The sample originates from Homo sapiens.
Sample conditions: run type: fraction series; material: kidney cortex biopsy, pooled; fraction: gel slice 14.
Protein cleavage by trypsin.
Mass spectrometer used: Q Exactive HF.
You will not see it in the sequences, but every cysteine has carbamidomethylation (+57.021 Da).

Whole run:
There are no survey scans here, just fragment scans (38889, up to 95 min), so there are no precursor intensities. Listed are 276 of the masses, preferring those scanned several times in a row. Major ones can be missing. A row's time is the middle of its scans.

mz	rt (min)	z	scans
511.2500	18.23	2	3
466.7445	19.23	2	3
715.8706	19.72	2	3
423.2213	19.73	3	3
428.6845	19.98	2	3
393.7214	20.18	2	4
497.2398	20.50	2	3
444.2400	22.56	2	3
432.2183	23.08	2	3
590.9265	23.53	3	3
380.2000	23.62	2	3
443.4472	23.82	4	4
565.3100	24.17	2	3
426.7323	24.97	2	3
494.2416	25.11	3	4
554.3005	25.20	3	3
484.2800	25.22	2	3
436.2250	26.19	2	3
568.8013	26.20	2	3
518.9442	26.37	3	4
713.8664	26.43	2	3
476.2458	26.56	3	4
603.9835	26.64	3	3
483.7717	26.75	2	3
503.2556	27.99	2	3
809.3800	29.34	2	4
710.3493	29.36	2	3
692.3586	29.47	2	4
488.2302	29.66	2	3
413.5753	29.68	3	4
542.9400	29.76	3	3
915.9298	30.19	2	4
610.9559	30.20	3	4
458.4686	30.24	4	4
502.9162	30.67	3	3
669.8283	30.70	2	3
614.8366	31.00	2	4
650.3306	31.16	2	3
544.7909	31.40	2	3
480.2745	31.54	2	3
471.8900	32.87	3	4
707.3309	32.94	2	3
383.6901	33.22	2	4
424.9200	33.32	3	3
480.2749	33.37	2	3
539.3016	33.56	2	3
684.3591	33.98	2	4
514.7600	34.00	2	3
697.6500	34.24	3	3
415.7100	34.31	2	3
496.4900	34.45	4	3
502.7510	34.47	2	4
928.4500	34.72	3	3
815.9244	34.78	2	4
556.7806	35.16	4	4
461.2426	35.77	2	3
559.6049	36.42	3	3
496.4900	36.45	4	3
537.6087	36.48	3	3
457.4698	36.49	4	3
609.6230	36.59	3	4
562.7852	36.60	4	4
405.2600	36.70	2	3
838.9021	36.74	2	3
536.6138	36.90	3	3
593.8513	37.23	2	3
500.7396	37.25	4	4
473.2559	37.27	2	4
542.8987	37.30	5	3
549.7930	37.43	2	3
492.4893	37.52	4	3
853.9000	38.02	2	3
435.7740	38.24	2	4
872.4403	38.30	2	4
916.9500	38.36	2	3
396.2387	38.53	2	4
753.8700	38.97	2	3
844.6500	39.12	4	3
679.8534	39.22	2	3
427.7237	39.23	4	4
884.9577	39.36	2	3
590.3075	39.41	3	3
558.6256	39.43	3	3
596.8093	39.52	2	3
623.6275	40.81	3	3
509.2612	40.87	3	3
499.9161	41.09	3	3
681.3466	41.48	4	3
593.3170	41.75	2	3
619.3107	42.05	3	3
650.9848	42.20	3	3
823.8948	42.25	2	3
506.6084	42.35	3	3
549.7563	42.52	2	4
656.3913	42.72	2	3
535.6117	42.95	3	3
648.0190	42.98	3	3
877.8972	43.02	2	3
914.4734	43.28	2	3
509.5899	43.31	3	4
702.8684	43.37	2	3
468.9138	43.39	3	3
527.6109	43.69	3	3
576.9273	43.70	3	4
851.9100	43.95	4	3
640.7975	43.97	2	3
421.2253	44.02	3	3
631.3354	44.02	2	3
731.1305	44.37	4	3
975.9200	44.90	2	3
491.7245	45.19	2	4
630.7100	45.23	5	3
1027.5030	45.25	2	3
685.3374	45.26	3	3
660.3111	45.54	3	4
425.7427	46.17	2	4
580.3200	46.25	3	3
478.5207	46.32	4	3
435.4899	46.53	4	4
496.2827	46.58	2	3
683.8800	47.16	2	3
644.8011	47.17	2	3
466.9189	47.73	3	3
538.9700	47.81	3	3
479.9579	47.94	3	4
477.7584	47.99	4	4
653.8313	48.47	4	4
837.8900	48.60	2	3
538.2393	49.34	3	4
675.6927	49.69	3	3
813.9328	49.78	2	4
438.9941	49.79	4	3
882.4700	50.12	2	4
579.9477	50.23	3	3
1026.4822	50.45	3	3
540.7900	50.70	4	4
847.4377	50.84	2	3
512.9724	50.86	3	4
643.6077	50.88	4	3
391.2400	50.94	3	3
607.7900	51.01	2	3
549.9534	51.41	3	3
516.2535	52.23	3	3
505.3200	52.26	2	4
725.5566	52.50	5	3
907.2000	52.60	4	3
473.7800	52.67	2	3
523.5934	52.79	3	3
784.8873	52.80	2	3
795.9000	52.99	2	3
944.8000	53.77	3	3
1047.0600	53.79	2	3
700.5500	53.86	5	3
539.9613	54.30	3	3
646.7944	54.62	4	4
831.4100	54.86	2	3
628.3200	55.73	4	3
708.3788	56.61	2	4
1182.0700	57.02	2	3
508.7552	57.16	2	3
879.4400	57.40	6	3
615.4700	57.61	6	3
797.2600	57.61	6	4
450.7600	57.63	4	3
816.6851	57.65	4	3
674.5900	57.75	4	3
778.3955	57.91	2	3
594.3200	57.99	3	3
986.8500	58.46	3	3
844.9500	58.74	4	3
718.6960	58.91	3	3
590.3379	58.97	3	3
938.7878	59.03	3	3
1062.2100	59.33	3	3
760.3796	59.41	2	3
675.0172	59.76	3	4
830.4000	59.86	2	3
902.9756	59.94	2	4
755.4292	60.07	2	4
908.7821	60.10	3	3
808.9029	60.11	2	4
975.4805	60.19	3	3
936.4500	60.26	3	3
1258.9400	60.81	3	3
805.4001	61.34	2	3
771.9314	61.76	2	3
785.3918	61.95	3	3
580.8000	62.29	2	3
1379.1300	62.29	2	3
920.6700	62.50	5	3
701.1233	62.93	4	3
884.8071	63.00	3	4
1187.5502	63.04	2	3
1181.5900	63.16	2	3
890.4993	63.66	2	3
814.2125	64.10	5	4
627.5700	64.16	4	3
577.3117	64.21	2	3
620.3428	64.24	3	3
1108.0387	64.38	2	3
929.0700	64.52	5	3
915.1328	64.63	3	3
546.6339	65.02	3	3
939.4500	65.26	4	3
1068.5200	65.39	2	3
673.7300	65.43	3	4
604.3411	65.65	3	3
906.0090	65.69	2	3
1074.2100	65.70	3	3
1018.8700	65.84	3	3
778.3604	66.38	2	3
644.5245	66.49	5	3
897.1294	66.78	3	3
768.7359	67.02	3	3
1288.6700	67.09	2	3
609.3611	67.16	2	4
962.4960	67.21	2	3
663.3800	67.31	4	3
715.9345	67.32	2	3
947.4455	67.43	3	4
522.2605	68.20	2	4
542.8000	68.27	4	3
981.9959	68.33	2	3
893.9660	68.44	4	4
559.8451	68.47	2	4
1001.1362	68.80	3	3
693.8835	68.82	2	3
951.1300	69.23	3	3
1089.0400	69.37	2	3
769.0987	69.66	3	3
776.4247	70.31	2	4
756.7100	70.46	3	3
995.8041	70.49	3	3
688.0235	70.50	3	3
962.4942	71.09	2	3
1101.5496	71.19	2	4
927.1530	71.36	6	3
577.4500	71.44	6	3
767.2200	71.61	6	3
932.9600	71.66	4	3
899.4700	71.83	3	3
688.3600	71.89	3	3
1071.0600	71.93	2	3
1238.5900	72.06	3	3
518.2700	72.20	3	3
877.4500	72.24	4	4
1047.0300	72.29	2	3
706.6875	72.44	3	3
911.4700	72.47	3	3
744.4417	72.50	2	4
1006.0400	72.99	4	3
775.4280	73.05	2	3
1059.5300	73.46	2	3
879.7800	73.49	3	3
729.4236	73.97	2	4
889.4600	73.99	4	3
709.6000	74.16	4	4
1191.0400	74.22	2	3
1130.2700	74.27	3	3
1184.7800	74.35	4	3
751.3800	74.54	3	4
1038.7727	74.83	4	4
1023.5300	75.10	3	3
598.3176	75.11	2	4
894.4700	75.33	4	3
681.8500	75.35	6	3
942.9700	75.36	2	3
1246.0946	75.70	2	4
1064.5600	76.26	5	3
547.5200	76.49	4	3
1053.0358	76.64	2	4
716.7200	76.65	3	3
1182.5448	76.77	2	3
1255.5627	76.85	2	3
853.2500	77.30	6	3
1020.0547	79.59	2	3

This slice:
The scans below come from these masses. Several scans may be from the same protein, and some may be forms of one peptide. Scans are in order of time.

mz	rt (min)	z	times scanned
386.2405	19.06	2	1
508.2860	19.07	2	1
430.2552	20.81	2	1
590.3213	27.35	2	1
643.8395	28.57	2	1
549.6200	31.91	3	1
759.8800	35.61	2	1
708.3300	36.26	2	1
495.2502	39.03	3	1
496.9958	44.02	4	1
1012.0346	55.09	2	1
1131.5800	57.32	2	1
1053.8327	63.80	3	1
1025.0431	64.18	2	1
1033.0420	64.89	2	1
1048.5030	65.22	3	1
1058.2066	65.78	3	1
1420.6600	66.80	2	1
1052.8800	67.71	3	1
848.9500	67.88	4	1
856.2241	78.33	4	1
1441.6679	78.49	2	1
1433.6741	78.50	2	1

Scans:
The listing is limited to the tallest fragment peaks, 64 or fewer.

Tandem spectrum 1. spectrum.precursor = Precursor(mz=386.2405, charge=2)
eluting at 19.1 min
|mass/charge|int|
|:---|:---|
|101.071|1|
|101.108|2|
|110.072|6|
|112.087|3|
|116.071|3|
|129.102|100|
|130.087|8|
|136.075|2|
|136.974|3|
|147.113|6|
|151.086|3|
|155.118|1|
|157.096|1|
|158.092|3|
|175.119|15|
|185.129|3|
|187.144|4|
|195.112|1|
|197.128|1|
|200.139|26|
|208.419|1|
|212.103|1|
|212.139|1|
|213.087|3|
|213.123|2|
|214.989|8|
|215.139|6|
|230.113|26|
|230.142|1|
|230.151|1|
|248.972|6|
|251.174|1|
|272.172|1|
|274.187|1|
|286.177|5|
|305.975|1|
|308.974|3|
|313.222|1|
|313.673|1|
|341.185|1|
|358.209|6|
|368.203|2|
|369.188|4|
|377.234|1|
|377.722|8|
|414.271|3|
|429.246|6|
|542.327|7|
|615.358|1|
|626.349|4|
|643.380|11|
Best candidate: KTLAKPN
Est. probability: 99%
Close rivals: -
From: Trifunctional enzyme subunit beta, mitochondrial (HADHB, P55084)
Peaks accounted for: a1 at 101.108, y2-H2O at 212.103, b2-H2O at 212.139, y2-NH3 at 213.087, b2-NH3 at 213.123, y2 at 230.113, b2 at 230.151, internal TLA at 286.177, internal LAK at 313.222, y3-NH3 at 341.185, y3 at 358.209, precursor-H2O 2+ at 377.234, precursor-NH3 2+ at 377.722, b4 at 414.271, y4 at 429.246, y5 at 542.327, y6-NH3 at 626.349, y6 at 643.380

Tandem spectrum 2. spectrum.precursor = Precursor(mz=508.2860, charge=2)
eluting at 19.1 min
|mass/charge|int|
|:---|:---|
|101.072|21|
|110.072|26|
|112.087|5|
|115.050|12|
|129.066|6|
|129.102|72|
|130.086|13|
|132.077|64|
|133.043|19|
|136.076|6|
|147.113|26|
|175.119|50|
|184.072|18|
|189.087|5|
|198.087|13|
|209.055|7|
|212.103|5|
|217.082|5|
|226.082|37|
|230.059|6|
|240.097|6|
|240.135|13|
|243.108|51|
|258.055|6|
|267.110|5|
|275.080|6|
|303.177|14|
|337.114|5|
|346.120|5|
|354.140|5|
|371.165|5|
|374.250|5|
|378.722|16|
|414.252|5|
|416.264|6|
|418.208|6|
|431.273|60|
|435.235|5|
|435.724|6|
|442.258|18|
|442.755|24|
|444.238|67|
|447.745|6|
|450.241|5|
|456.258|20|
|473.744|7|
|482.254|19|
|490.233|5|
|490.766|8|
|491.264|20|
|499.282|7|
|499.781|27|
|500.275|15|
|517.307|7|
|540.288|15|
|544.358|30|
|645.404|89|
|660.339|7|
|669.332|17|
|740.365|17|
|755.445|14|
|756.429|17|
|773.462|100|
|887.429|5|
Best candidate: NQQTIGARK
Est. probability: 99%
Close rivals: -
From: eIF5-mimic protein 2 (BZW1, Q7L1Q6)
Peaks accounted for: imm Q at 101.072, imm R-NH3 at 112.087, internal GA at 129.066, y1-H2O at 129.102, y1-NH3 at 130.086, y1 at 147.113, b2-NH3 at 226.082, b2 at 243.108, b3-NH3 at 354.140, b3 at 371.165, y3 at 374.250, y7-NH3 2+ at 378.722, y4 at 431.273, b8 2+ at 435.235, y8-H2O 2+ at 442.258, y8-NH3 2+ at 442.755, precursor-H2O 2+ at 499.282, y5 at 544.358, y6 at 645.404, y7-H2O at 755.445, y7-NH3 at 756.429, y7 at 773.462

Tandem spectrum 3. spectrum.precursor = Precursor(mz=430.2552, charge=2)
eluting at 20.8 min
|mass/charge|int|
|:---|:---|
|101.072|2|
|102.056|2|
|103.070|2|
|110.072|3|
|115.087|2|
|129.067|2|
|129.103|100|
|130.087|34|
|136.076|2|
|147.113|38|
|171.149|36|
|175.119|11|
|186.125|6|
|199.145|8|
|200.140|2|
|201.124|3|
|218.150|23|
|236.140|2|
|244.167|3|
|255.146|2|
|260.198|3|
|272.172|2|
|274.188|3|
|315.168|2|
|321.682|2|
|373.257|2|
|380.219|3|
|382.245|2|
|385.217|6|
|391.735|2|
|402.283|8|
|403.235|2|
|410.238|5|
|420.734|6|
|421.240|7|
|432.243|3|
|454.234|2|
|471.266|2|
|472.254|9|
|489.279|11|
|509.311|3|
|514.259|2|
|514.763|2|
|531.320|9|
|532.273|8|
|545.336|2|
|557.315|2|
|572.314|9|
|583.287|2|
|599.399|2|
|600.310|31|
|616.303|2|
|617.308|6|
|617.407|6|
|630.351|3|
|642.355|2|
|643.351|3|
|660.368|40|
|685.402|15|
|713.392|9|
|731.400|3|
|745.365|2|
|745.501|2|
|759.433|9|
Best candidate: KGERELK
Est. probability: 99%
Close rivals: -
From: CAP-Gly domain-containing linker protein 1 (CLIP1, P30622)
Peaks accounted for: imm E at 102.056, y1-H2O at 129.103, y1-NH3 at 130.087, y1 at 147.113, b2 at 186.125, b4 2+ at 236.140, y2 at 260.198, b3 at 315.168, precursor-H2O 2+ at 421.240, b4-NH3 at 454.234, b4 at 471.266, y4 at 545.336, a5 at 572.314, b5-NH3 at 583.287, b5 at 600.310, a6 at 685.402, b6 at 713.392, y6 at 731.400

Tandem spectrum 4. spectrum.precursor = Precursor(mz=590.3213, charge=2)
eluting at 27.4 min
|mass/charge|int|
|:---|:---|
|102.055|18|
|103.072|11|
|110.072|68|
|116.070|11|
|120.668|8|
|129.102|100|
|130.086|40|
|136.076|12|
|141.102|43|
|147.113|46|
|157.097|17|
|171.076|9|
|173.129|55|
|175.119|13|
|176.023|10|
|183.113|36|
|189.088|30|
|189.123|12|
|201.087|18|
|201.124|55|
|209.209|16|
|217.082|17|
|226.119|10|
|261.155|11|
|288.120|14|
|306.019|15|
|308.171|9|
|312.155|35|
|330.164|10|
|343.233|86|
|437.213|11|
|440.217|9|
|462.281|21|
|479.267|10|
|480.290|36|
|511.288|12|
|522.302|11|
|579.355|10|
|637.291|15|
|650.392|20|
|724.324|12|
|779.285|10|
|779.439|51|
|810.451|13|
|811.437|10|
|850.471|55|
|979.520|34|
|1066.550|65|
Best candidate: ISEAEAVHPVK
Est. probability: 99%
Close rivals: -
From: Malonyl-CoA decarboxylase, mitochondrial (MLYCD, O95822)
Peaks accounted for: imm E at 102.055, imm H at 110.072, y1-H2O at 129.102, y1-NH3 at 130.086, y1 at 147.113, a2 at 173.129, b2-H2O at 183.113, internal SE-CO at 189.088, internal EA at 201.087, b2 at 201.124, internal SE at 217.082, internal SEA at 288.120, internal AVH at 308.171, b3-H2O at 312.155, b3 at 330.164, y3 at 343.233, internal EAVH at 437.213, y4-H2O at 462.281, y4 at 480.290, y5 at 579.355, y6 at 650.392, y7 at 779.439, y8 at 850.471, y9 at 979.520, y10 at 1066.550

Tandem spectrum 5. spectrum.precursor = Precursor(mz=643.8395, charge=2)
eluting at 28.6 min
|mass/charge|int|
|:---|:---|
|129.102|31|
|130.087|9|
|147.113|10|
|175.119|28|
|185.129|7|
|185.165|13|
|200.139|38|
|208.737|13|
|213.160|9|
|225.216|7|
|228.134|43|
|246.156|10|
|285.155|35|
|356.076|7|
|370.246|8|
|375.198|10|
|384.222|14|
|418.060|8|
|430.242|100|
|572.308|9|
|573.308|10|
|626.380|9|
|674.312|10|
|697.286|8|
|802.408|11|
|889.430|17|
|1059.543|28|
Best candidate: NLGLSKEDPASR
Est. probability: 99%
Close rivals: -
From: Endosome-associated-trafficking regulator 1 (ENTR1, Q96C92)
Peaks accounted for: y1 at 175.119, a2 at 200.139, b2 at 228.134, b3 at 285.155, y4 at 430.242, y6 at 674.312, y7 at 802.408, y8 at 889.430, y10 at 1059.543

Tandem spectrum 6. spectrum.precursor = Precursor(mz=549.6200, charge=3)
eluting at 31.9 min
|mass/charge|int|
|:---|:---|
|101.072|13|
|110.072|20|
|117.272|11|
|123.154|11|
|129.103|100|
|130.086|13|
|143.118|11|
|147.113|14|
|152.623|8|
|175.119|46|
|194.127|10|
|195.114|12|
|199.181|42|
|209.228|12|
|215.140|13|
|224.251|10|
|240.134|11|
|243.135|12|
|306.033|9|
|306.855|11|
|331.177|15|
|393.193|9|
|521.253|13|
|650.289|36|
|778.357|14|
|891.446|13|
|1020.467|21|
Best candidate: KELQKELQEQMSR
Est. probability: 90%
Close rivals: -
From: eIF5-mimic protein 2 (BZW1, Q7L1Q6)
Peaks accounted for: imm Q at 101.072, y1 at 175.119, b2-H2O at 240.134, y3 at 393.193, y4 at 521.253, y5 at 650.289, y6 at 778.357, y7 at 891.446, y8 at 1020.467

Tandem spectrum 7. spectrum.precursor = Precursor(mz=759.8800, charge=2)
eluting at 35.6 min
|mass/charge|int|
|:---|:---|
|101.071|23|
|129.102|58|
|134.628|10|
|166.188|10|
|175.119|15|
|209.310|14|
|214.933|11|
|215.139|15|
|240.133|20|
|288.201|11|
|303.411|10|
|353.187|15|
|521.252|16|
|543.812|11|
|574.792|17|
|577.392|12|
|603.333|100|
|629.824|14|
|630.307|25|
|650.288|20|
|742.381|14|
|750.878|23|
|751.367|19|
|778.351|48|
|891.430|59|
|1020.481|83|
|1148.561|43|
Compared with scan 6, this peptide measures about 128.09 Da lighter. Shared peaks include that scan's y1, y4, y5, y6, y7 and y8.
Best candidate: ELQKELQEQMSR
Est. probability: 99%
Close rivals: -
From: eIF5-mimic protein 2 (BZW1, Q7L1Q6)
Peaks accounted for: imm Q at 101.071, y1 at 175.119, a2 at 215.139, b3-H2O at 353.187, y4 at 521.252, y9 2+ at 574.792, y10-H2O 2+ at 629.824, y10-NH3 2+ at 630.307, y5 at 650.288, precursor-H2O 2+ at 750.878, precursor-NH3 2+ at 751.367, y6 at 778.351, y7 at 891.430, y8 at 1020.481, y9 at 1148.561

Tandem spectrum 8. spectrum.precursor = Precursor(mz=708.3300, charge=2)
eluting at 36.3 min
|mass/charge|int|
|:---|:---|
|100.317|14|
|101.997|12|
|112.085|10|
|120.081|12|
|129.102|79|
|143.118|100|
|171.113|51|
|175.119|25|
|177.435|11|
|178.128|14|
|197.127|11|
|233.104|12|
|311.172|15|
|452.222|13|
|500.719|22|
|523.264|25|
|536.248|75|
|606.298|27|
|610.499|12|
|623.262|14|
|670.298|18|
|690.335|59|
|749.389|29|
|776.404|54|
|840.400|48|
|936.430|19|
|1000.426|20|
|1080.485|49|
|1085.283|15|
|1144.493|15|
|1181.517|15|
Best candidate: GITGSCGLM[Oxidation]ANYR
Est. probability: 90%
Close rivals: -
From: Malonyl-CoA decarboxylase, mitochondrial (MLYCD, O95822)
Peaks accounted for: imm R-NH3 at 112.085, a2 at 143.118, b2 at 171.113, y1 at 175.119, b4-H2O at 311.172, y3 at 452.222, y8 2+ at 500.719, y4 at 523.264, y5-CH4SO at 606.298, y11 2+ at 623.262, y5 at 670.298, y7-CH4SO at 776.404, y7 at 840.400, y8-CH4SO at 936.430, y8 at 1000.426, y10-CH4SO at 1080.485, y10 at 1144.493

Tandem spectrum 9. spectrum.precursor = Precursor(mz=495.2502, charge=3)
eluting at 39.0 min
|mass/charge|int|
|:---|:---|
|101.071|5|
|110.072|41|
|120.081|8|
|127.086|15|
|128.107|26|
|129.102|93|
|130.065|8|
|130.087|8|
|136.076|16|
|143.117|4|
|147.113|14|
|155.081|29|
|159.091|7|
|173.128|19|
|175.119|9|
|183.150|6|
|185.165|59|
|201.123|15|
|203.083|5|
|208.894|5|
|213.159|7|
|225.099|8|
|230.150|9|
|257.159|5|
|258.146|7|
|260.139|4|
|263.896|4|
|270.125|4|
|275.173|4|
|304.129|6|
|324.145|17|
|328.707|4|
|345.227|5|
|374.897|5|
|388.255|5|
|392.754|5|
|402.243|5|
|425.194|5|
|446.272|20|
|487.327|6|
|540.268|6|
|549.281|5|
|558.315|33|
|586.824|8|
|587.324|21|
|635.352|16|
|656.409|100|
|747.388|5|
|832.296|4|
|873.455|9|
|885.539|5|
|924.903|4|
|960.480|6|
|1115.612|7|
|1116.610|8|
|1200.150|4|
Best candidate: VTWHSPCEVLQK
Est. probability: 99%
Close rivals: -
From: Malonyl-CoA decarboxylase, mitochondrial (MLYCD, O95822)
Peaks accounted for: imm Q at 101.071, imm H at 110.072, y1-H2O at 129.102, y1-NH3 at 130.087, y1 at 147.113, imm W at 159.091, a2 at 173.128, b2 at 201.123, y2-NH3 at 258.146, y2 at 275.173, y3 at 388.255, y4 at 487.327, y9-H2O 2+ at 540.268, y9 2+ at 549.281, y7 at 873.455, y8 at 960.480

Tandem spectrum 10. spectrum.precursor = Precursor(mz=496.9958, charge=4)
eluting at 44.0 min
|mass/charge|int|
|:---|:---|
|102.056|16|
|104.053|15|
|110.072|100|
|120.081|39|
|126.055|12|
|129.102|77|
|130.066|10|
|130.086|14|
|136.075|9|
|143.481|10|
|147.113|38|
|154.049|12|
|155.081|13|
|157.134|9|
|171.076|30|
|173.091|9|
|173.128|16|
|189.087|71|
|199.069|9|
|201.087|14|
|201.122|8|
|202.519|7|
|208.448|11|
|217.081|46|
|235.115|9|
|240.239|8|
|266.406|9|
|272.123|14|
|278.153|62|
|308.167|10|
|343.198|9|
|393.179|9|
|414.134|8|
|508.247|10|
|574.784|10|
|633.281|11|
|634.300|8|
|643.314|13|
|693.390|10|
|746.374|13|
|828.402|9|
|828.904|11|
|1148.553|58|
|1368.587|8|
Relative to scan 4, this peptide measures about 805.33 Da heavier. The peaks in common include that scan's b2 and y1. Shifted by that mass: that scan's y3 to 1148.553 (y9 here).
Best candidate: ISEAEAVHPVKNWMDMK
Est. probability: 90%
Close rivals: -
From: Malonyl-CoA decarboxylase, mitochondrial (MLYCD, O95822)
Peaks accounted for: imm E at 102.056, imm M at 104.053, imm H at 110.072, y1-H2O at 129.102, y1-NH3 at 130.086, y1 at 147.113, internal EA-CO at 173.091, a2 at 173.128, internal SE-CO at 189.087, internal EA at 201.087, b2 at 201.122, internal SE at 217.081, internal AEA at 272.123, y2 at 278.153, y3 at 393.179, y9 2+ at 574.784, y10-H2O 2+ at 634.300, y10 2+ at 643.314, y14 2+ at 828.402, y14 2+ iso1 at 828.904, y9 at 1148.553

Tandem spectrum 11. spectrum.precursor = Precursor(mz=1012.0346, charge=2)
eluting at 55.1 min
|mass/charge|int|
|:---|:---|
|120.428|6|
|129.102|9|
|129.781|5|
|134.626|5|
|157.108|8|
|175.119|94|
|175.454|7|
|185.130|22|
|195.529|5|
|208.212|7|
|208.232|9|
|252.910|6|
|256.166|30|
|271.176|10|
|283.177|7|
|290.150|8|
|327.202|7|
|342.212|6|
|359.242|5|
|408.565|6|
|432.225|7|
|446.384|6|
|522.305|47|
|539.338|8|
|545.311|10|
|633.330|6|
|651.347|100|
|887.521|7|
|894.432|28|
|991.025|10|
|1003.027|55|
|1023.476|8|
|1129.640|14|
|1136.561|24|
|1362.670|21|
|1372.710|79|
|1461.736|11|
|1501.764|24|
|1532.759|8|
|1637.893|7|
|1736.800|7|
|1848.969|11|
Best candidate: LAAAFAVSRLEQDEYALR
Est. probability: 99%
Close rivals: -
From: Trifunctional enzyme subunit beta, mitochondrial (HADHB, P55084)
Peaks accounted for: y1-H2O at 157.108, y1 at 175.119, b2 at 185.130, b3 at 256.166, y2-NH3 at 271.176, internal AAF at 290.150, b4 at 327.202, y3-NH3 at 342.212, y3 at 359.242, y4 at 522.305, b6 at 545.311, y5-H2O at 633.330, y5 at 651.347, b9 at 887.521, y7 at 894.432, precursor-H2O 2+ at 1003.027, y8 at 1023.476, b11 at 1129.640, y9 at 1136.561, y11-NH3 at 1362.670, b13 at 1372.710, y12-NH3 at 1461.736, b14 at 1501.764, y13-NH3 at 1532.759, b17 at 1848.969

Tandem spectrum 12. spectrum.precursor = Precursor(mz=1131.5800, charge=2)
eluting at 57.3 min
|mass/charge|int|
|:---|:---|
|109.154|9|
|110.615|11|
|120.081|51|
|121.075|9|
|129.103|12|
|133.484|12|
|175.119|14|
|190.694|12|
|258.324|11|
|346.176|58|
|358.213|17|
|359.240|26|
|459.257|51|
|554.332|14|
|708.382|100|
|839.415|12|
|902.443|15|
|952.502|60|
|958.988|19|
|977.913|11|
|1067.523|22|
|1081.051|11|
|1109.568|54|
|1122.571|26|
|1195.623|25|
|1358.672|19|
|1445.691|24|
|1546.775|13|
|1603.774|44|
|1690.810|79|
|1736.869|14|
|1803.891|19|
Best candidate: TPFLLSGTSYKDLMPHDLAR
Est. probability: 99%
Close rivals: -
From: Trifunctional enzyme subunit beta, mitochondrial (HADHB, P55084)
Peaks accounted for: imm F at 120.081, y1 at 175.119, b3 at 346.176, internal PFL at 358.213, y3 at 359.240, b4 at 459.257, b5-H2O at 554.332, y6 at 708.382, y7 at 839.415, y16 2+ at 902.443, y8 at 952.502, y17 2+ at 958.988, b10 at 1067.523, y19 2+ at 1081.051, precursor-H2O 2+ at 1122.571, b11 at 1195.623, y11 at 1358.672, y12 at 1445.691, y13 at 1546.775, y14 at 1603.774, y15 at 1690.810, y16 at 1803.891

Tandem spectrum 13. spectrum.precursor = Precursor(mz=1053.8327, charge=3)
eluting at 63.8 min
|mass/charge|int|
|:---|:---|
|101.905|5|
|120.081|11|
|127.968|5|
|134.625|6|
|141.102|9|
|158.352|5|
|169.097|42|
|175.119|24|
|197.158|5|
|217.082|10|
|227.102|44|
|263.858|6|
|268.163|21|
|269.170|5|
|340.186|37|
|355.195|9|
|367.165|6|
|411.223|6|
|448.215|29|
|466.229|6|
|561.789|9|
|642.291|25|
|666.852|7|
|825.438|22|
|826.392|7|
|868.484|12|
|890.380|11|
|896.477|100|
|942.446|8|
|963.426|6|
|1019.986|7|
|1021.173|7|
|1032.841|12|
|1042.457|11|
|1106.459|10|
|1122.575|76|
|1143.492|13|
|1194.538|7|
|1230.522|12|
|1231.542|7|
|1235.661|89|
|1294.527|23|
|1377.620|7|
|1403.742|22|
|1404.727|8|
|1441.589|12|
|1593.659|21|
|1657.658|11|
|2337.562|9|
Best candidate: FRFNFLAPELPAVSEFSTSETM[Oxidation]GHSADR
Est. probability: 99%
Close rivals: -
From: Trifunctional enzyme subunit beta, mitochondrial (HADHB, P55084)
Peaks accounted for: imm F at 120.081, internal AP-CO at 141.102, internal AP at 169.097, y1 at 175.119, internal SE at 217.082, internal PE at 227.102, internal PAV at 268.163, internal PEL at 340.186, internal PAVS at 355.195, internal LAPE at 411.223, y4 at 448.215, b9 2+ at 561.789, y6 at 642.291, b11 2+ at 666.852, b6 at 825.438, a7 at 868.484, y8 at 890.380, b7 at 896.477, y10-CH4SO at 1042.457, y10 at 1106.459, b9 at 1122.575, b10 at 1235.661, y12 at 1294.527, b12 at 1403.742, y13 at 1441.589, y15 at 1657.658

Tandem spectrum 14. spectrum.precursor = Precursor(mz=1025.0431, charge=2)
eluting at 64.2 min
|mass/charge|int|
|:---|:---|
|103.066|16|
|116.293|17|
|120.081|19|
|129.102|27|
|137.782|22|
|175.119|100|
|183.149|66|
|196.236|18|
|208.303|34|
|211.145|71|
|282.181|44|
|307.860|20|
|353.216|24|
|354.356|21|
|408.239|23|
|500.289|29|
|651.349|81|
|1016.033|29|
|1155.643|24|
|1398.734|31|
Best candidate: [Delta:H(2)C(2)]-LAAAFAVSRLEQDEYALR
Est. probability: 40%
Close rivals: -
From: Trifunctional enzyme subunit beta, mitochondrial (HADHB, P55084), if the peptide is right
Peaks accounted for: imm F at 120.081, y1 at 175.119, a2 at 183.149, b2 at 211.145, b3 at 282.181, b4 at 353.216, b5 at 500.289, y5 at 651.349, precursor-H2O 2+ at 1016.033, b11 at 1155.643, b13 at 1398.734

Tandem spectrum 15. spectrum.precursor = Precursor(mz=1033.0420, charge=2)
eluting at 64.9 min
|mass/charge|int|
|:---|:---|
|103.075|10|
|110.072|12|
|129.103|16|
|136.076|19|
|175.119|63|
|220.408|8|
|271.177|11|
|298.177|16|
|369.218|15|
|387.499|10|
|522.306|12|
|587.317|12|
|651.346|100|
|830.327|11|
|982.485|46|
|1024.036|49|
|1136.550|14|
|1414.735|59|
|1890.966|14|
Best candidate: [Acetyl]-LAAAFAVSRLEQDEYALR
Est. probability: 40%
Close rivals: -
From: Trifunctional enzyme subunit beta, mitochondrial (HADHB, P55084), if the peptide is right
Peaks accounted for: imm Y at 136.076, y1 at 175.119, y2-NH3 at 271.177, b3 at 298.177, b4 at 369.218, y4 at 522.306, b6 at 587.317, y5 at 651.346, precursor-H2O 2+ at 1024.036, y9 at 1136.550, b13 at 1414.735, b17 at 1890.966

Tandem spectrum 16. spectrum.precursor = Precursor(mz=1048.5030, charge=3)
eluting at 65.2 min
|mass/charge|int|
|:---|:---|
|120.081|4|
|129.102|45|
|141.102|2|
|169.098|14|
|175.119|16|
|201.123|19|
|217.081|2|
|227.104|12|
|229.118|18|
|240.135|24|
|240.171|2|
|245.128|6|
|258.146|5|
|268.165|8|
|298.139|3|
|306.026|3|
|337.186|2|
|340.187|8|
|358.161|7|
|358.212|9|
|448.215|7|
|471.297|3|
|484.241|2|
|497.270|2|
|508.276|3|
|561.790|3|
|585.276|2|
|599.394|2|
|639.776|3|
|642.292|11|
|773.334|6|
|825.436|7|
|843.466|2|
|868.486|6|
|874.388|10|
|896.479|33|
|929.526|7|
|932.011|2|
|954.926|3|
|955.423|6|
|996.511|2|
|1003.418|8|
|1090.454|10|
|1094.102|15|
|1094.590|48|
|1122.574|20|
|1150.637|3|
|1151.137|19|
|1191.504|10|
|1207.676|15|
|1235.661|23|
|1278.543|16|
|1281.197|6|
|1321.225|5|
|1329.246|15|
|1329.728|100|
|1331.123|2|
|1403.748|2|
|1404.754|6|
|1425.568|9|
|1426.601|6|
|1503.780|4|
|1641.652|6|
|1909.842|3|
Relative to scan 13, this peptide measures about 15.99 Da lighter. Shared peaks include that scan's b7, b9, b9 2+, b10, b12, y1, y4 and y6. Shifted by that mass: that scan's y8 to 874.388, y10 to 1090.454, y12 to 1278.543.
Best candidate: FRFNFLAPELPAVSEFSTSETMGHSADR
Est. probability: 99%
Close rivals: -
From: Trifunctional enzyme subunit beta, mitochondrial (HADHB, P55084)
Peaks accounted for: imm F at 120.081, y1 at 175.119, internal AVS-H2O at 240.135, internal AVS at 258.146, internal PAV at 268.165, internal APE at 298.139, internal PEL at 340.187, y4 at 448.215, internal PAVSE at 484.241, b8 2+ at 497.270, internal PELPA at 508.276, b9 2+ at 561.790, y5 at 585.276, y12 2+ at 639.776, y6 at 642.292, y7 at 773.334, b6 at 825.436, a7 at 868.486, y8 at 874.388, b7 at 896.479, y18 2+ at 954.926, y18 2+ iso1 at 955.423, y9 at 1003.418, y10 at 1090.454, b9 at 1122.574, y11 at 1191.504, b10 at 1235.661, y12 at 1278.543, b12 at 1403.748

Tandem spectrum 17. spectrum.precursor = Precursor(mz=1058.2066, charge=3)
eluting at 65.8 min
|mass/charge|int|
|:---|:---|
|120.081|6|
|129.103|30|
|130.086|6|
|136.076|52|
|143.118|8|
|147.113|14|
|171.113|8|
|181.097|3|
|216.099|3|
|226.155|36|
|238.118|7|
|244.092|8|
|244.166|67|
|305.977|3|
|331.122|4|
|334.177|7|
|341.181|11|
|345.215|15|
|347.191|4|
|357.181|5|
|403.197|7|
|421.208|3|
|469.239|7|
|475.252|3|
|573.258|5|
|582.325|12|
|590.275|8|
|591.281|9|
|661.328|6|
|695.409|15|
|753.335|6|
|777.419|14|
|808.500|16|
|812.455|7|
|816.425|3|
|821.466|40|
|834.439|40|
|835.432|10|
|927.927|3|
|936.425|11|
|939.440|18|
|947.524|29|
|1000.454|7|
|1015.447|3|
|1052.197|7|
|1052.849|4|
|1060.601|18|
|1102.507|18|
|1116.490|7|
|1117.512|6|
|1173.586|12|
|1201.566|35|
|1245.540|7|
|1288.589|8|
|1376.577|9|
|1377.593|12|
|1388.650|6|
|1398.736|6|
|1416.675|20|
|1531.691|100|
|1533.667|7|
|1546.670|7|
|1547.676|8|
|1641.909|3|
Best candidate: [Acetyl]-AYLRDFMYVSQDPKDQLLLGPTYATPK
Est. probability: 55%
Close rivals: -
From: Trifunctional enzyme subunit beta, mitochondrial (HADHB, P55084), if the peptide is right
Peaks accounted for: imm F at 120.081, y1-H2O at 129.103, y1-NH3 at 130.086, imm Y at 136.076, internal LG-CO at 143.118, y1 at 147.113, internal LG at 171.113, internal SQ at 216.099, y2-H2O at 226.155, internal QD at 244.092, y2 at 244.166, internal SQD at 331.122, internal DPK at 341.181, y3 at 345.215, internal QDPK at 469.239, internal PKDQL at 582.325, b5 at 661.328, internal PKDQLL at 695.409, y7 at 777.419, y15-H2O 2+ at 812.455, y8-H2O at 816.425, y15 2+ at 821.466, y8 at 834.439, b15-NH3 2+ at 927.927, b15 2+ at 936.425, b7 at 939.440, y9 at 947.524, b16 2+ at 1000.454, precursor-H2O 3+ at 1052.197, y10 at 1060.601, b8 at 1102.507, b9 at 1201.566, b10 at 1288.589, y13-H2O at 1398.736, b11 at 1416.675, b12 at 1531.691, y15 at 1641.909

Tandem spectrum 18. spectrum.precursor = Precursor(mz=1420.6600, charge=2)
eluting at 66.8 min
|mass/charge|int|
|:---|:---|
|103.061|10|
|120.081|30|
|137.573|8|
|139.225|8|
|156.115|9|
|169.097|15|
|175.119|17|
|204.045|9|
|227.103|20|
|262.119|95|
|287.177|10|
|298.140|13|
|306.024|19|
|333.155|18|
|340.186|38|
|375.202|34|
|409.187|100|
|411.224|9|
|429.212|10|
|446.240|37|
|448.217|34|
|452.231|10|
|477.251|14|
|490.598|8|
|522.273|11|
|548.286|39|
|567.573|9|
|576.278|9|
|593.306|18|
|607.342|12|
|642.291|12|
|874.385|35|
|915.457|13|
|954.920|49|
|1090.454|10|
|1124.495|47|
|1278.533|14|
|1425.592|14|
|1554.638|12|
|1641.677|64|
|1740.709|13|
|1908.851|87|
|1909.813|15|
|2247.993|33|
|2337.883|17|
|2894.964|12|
Relative to scan 16, this peptide measures about 303.18 Da lighter. The peaks in common include that scan's y1, y4, y6, y8, y10, y12 and y18 2+. Shifted by that mass: that scan's b7 to 593.306 (b5 here).
Best candidate: FNFLAPELPAVSEFSTSETMGHSADR
Est. probability: 99%
Close rivals: -
From: Trifunctional enzyme subunit beta, mitochondrial (HADHB, P55084)
Peaks accounted for: imm F at 120.081, internal AP at 169.097, y1 at 175.119, internal PE at 227.103, b2 at 262.119, internal APE at 298.140, internal PEL at 340.186, internal NFL at 375.202, b3 at 409.187, internal LAPE at 411.224, internal NFLA at 446.240, y4 at 448.217, b4 at 522.273, b5-NH3 at 576.278, b5 at 593.306, internal PELPAV at 607.342, y6 at 642.291, y8 at 874.385, b8-NH3 at 915.457, y18 2+ at 954.920, y10 at 1090.454, y21 2+ at 1124.495, y12 at 1278.533, y13 at 1425.592, y14 at 1554.638, y15 at 1641.677, y18 at 1908.851, y21 at 2247.993

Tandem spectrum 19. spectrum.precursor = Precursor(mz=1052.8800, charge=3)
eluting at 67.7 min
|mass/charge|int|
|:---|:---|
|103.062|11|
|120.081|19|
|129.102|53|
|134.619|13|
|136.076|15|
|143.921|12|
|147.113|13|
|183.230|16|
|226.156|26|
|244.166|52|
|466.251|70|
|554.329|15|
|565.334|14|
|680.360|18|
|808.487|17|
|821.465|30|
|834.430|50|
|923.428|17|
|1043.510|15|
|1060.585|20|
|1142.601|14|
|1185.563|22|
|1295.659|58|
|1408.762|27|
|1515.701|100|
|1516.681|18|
Best candidate: [Delta:H(2)C(2)]-AYLRDFMYVSQDPKDQLLLGPTYATPK
Est. probability: 25%
Close rivals: -
From: Trifunctional enzyme subunit beta, mitochondrial (HADHB, P55084), if the peptide is right
Peaks accounted for: imm F at 120.081, y1-H2O at 129.102, imm Y at 136.076, y1 at 147.113, y2-H2O at 226.156, y2 at 244.166, y6 at 680.360, y15 2+ at 821.465, y8 at 834.430, b7 at 923.428, y10 at 1060.585, b9 at 1185.563, b12 at 1515.701

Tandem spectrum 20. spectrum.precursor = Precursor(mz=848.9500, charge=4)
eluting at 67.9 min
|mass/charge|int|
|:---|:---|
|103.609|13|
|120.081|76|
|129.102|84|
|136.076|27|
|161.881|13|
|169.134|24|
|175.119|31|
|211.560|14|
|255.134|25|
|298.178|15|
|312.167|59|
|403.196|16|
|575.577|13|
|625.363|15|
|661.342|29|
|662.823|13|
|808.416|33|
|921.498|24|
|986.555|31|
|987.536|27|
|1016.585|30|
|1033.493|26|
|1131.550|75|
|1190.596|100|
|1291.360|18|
Best candidate: LTKPTLFTNIPVTCEEKDLPGDLFNQLMR as its M+2 isotope
Est. probability: 90%
Close rivals: -
From: Trafficking protein particle complex subunit 13 (TRAPPC13, A5PLN9)
Peaks accounted for: imm F at 120.081, y1 at 175.119, internal PVT at 298.178, y5 at 661.342, y6 at 808.416, y7 at 921.498, b9 at 1016.585, y17 2+ at 1033.493, y19 2+ at 1131.550, y10 at 1190.596

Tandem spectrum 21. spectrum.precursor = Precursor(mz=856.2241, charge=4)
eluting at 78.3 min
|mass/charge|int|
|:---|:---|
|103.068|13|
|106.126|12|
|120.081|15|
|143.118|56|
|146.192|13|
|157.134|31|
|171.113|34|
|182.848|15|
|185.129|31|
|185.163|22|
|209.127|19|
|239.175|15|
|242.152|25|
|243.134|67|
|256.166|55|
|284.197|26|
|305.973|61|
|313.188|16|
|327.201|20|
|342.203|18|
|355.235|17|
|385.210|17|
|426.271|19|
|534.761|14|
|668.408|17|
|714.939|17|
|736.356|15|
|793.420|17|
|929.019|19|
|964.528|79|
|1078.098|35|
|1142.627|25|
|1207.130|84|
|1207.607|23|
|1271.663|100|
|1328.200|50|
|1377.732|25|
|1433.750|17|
Best candidate: VAIAALEVLEEENLAENADKLGIILRNELMK
Est. probability: 90%
Close rivals: -
From: Ornithine aminotransferase, mitochondrial (OAT, P04181)
Peaks accounted for: a2 at 143.118, internal AI-CO at 157.134, b2 at 171.113, internal AI at 185.129, internal LE at 243.134, internal AIA at 256.166, b3 at 284.197, internal AIAA at 327.201, internal LEV at 342.203, b4 at 355.235, internal AALE at 385.210, b5 at 426.271, y16 2+ at 929.019, y17 2+ at 964.528, y19 2+ at 1078.098, y20 2+ at 1142.627, y21 2+ at 1207.130, y22 2+ at 1271.663, y23 2+ at 1328.200, y24 2+ at 1377.732, y25-NH3 2+ at 1433.750

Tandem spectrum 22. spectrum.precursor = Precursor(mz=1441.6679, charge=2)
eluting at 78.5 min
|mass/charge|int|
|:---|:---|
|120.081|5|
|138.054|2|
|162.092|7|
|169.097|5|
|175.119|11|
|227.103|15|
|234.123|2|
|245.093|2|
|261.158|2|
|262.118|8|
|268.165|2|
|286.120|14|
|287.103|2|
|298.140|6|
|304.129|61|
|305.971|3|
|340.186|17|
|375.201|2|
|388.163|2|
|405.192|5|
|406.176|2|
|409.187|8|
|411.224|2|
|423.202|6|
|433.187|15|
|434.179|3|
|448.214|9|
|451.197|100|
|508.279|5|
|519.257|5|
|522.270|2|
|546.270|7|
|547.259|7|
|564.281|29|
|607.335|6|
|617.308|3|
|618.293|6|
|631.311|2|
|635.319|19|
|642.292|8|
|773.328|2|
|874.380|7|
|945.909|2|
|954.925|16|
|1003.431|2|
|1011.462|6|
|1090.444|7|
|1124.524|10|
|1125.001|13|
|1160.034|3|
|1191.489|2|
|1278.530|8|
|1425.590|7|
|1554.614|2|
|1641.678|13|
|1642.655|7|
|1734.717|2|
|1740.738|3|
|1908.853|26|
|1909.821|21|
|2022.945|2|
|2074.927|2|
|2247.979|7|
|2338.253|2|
Against scan 18, this peptide measures about 42.02 Da heavier. Recurring here: scan 18's y8, y10, y12, y13, y15, y18, y18 2+ and y21. Moved by the same mass: scan 18's b2 to 304.129, b3 to 451.197, b4 to 564.281, b5 to 635.319.
Best candidate: [Acetyl]-FNFLAPELPAVSEFSTSETMGHSADR
Est. probability: 80%
Close rivals: -
From: Trifunctional enzyme subunit beta, mitochondrial (HADHB, P55084), if the peptide is right
Peaks accounted for: imm F at 120.081, a1 at 162.092, internal AP at 169.097, y1 at 175.119, internal PE at 227.103, internal NF-CO at 234.123, internal FL at 261.158, internal NF at 262.118, internal PAV at 268.165, b2-H2O at 286.120, b2-NH3 at 287.103, internal APE at 298.140, b2 at 304.129, internal PEL at 340.186, internal NFL at 375.201, internal LAPE at 411.224, a3 at 423.202, b3-H2O at 433.187, b3-NH3 at 434.179, y4 at 448.214, b3 at 451.197, internal PELPA at 508.279, b4-H2O at 546.270, b4-NH3 at 547.259, b4 at 564.281, b5-H2O at 617.308, b5-NH3 at 618.293, internal PAVSEF at 631.311, b5 at 635.319, y6 at 642.292, y7 at 773.328, y8 at 874.380, y18-H2O 2+ at 945.909, y18 2+ at 954.925, y9 at 1003.431, y19 2+ at 1011.462, y10 at 1090.444, y21 2+ at 1124.524, y22 2+ at 1160.034, y11 at 1191.489, y12 at 1278.530, y13 at 1425.590, y15 at 1641.678, y16 at 1740.738, y18 at 1908.853, y21 at 2247.979

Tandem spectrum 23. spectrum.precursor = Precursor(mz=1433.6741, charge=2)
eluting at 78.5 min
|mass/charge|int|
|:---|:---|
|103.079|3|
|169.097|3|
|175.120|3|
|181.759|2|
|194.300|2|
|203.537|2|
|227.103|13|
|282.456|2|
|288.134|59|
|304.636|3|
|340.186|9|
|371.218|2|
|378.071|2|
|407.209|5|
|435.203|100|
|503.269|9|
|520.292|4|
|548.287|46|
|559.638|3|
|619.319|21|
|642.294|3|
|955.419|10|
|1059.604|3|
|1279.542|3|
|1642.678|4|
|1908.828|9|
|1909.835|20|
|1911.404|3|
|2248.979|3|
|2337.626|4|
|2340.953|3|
Best candidate: [Delta:H(2)C(2)]-FNFLAPELPAVSEFSTSETMGHSADR
Est. probability: 40%
Close rivals: -
From: Trifunctional enzyme subunit beta, mitochondrial (HADHB, P55084), if the peptide is right
Peaks accounted for: internal AP at 169.097, y1 at 175.120, internal PE at 227.103, b2 at 288.134, internal PEL at 340.186, a3 at 407.209, b3 at 435.203, a4 at 520.292, b4 at 548.287, b5 at 619.319, y6 at 642.294, y18 at 1908.828

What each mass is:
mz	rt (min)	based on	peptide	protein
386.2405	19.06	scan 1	KTLAKPN	HADHB
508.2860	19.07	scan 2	NQQTIGARK	BZW1
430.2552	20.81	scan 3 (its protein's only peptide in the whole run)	KGERELK	CLIP1 (rests on one peptide)
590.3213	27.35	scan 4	ISEAEAVHPVK	MLYCD
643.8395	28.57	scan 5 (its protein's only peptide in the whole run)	NLGLSKEDPASR	ENTR1 (rests on one peptide)
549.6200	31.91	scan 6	KELQKELQEQMSR	BZW1
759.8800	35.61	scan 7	ELQKELQEQMSR	BZW1
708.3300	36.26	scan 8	GITGSCGLM[Oxidation]ANYR	MLYCD
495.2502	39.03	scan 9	VTWHSPCEVLQK	MLYCD
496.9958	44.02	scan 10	ISEAEAVHPVKNWMDMK	MLYCD
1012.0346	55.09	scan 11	LAAAFAVSRLEQDEYALR	HADHB
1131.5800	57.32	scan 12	TPFLLSGTSYKDLMPHDLAR	HADHB
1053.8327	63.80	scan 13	FRFNFLAPELPAVSEFSTSETM[Oxidation]GHSADR	HADHB
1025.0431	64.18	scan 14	[Delta:H(2)C(2)]-LAAAFAVSRLEQDEYALR (only a guess)	HADHB, if the peptide is right
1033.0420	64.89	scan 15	[Acetyl]-LAAAFAVSRLEQDEYALR (only a guess)	HADHB, if the peptide is right
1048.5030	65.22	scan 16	FRFNFLAPELPAVSEFSTSETMGHSADR	HADHB
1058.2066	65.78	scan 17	[Acetyl]-AYLRDFMYVSQDPKDQLLLGPTYATPK (uncertain)	HADHB, if the peptide is right
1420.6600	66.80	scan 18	FNFLAPELPAVSEFSTSETMGHSADR	HADHB
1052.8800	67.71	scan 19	[Delta:H(2)C(2)]-AYLRDFMYVSQDPKDQLLLGPTYATPK (only a guess)	HADHB, if the peptide is right
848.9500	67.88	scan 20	LTKPTLFTNIPVTCEEKDLPGDLFNQLMR as its M+2 isotope	TRAPPC13
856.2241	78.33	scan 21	VAIAALEVLEEENLAENADKLGIILRNELMK	OAT
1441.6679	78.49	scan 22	[Acetyl]-FNFLAPELPAVSEFSTSETMGHSADR (uncertain)	HADHB, if the peptide is right
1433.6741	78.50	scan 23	[Delta:H(2)C(2)]-FNFLAPELPAVSEFSTSETMGHSADR (only a guess)	HADHB, if the peptide is right

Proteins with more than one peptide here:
- Scans 1, 11, 12, 13, 16 and 18: 5 peptides of Trifunctional enzyme subunit beta, mitochondrial (HADHB, P55084). These scans cover residues 44-50, 62-81 and 202-247 of its 474 residues. Scans 14, 15, 17, 19, 22 and 23 may belong here too.
- Scans 2, 6 and 7: 3 peptides of eIF5-mimic protein 2 (BZW1, Q7L1Q6). These scans cover residues 247-267 of its 419 residues.
- Scans 4, 8, 9 and 10: 4 peptides of Malonyl-CoA decarboxylase, mitochondrial (MLYCD, O95822). These scans cover residues 200-228 and 443-455 of its 493 residues.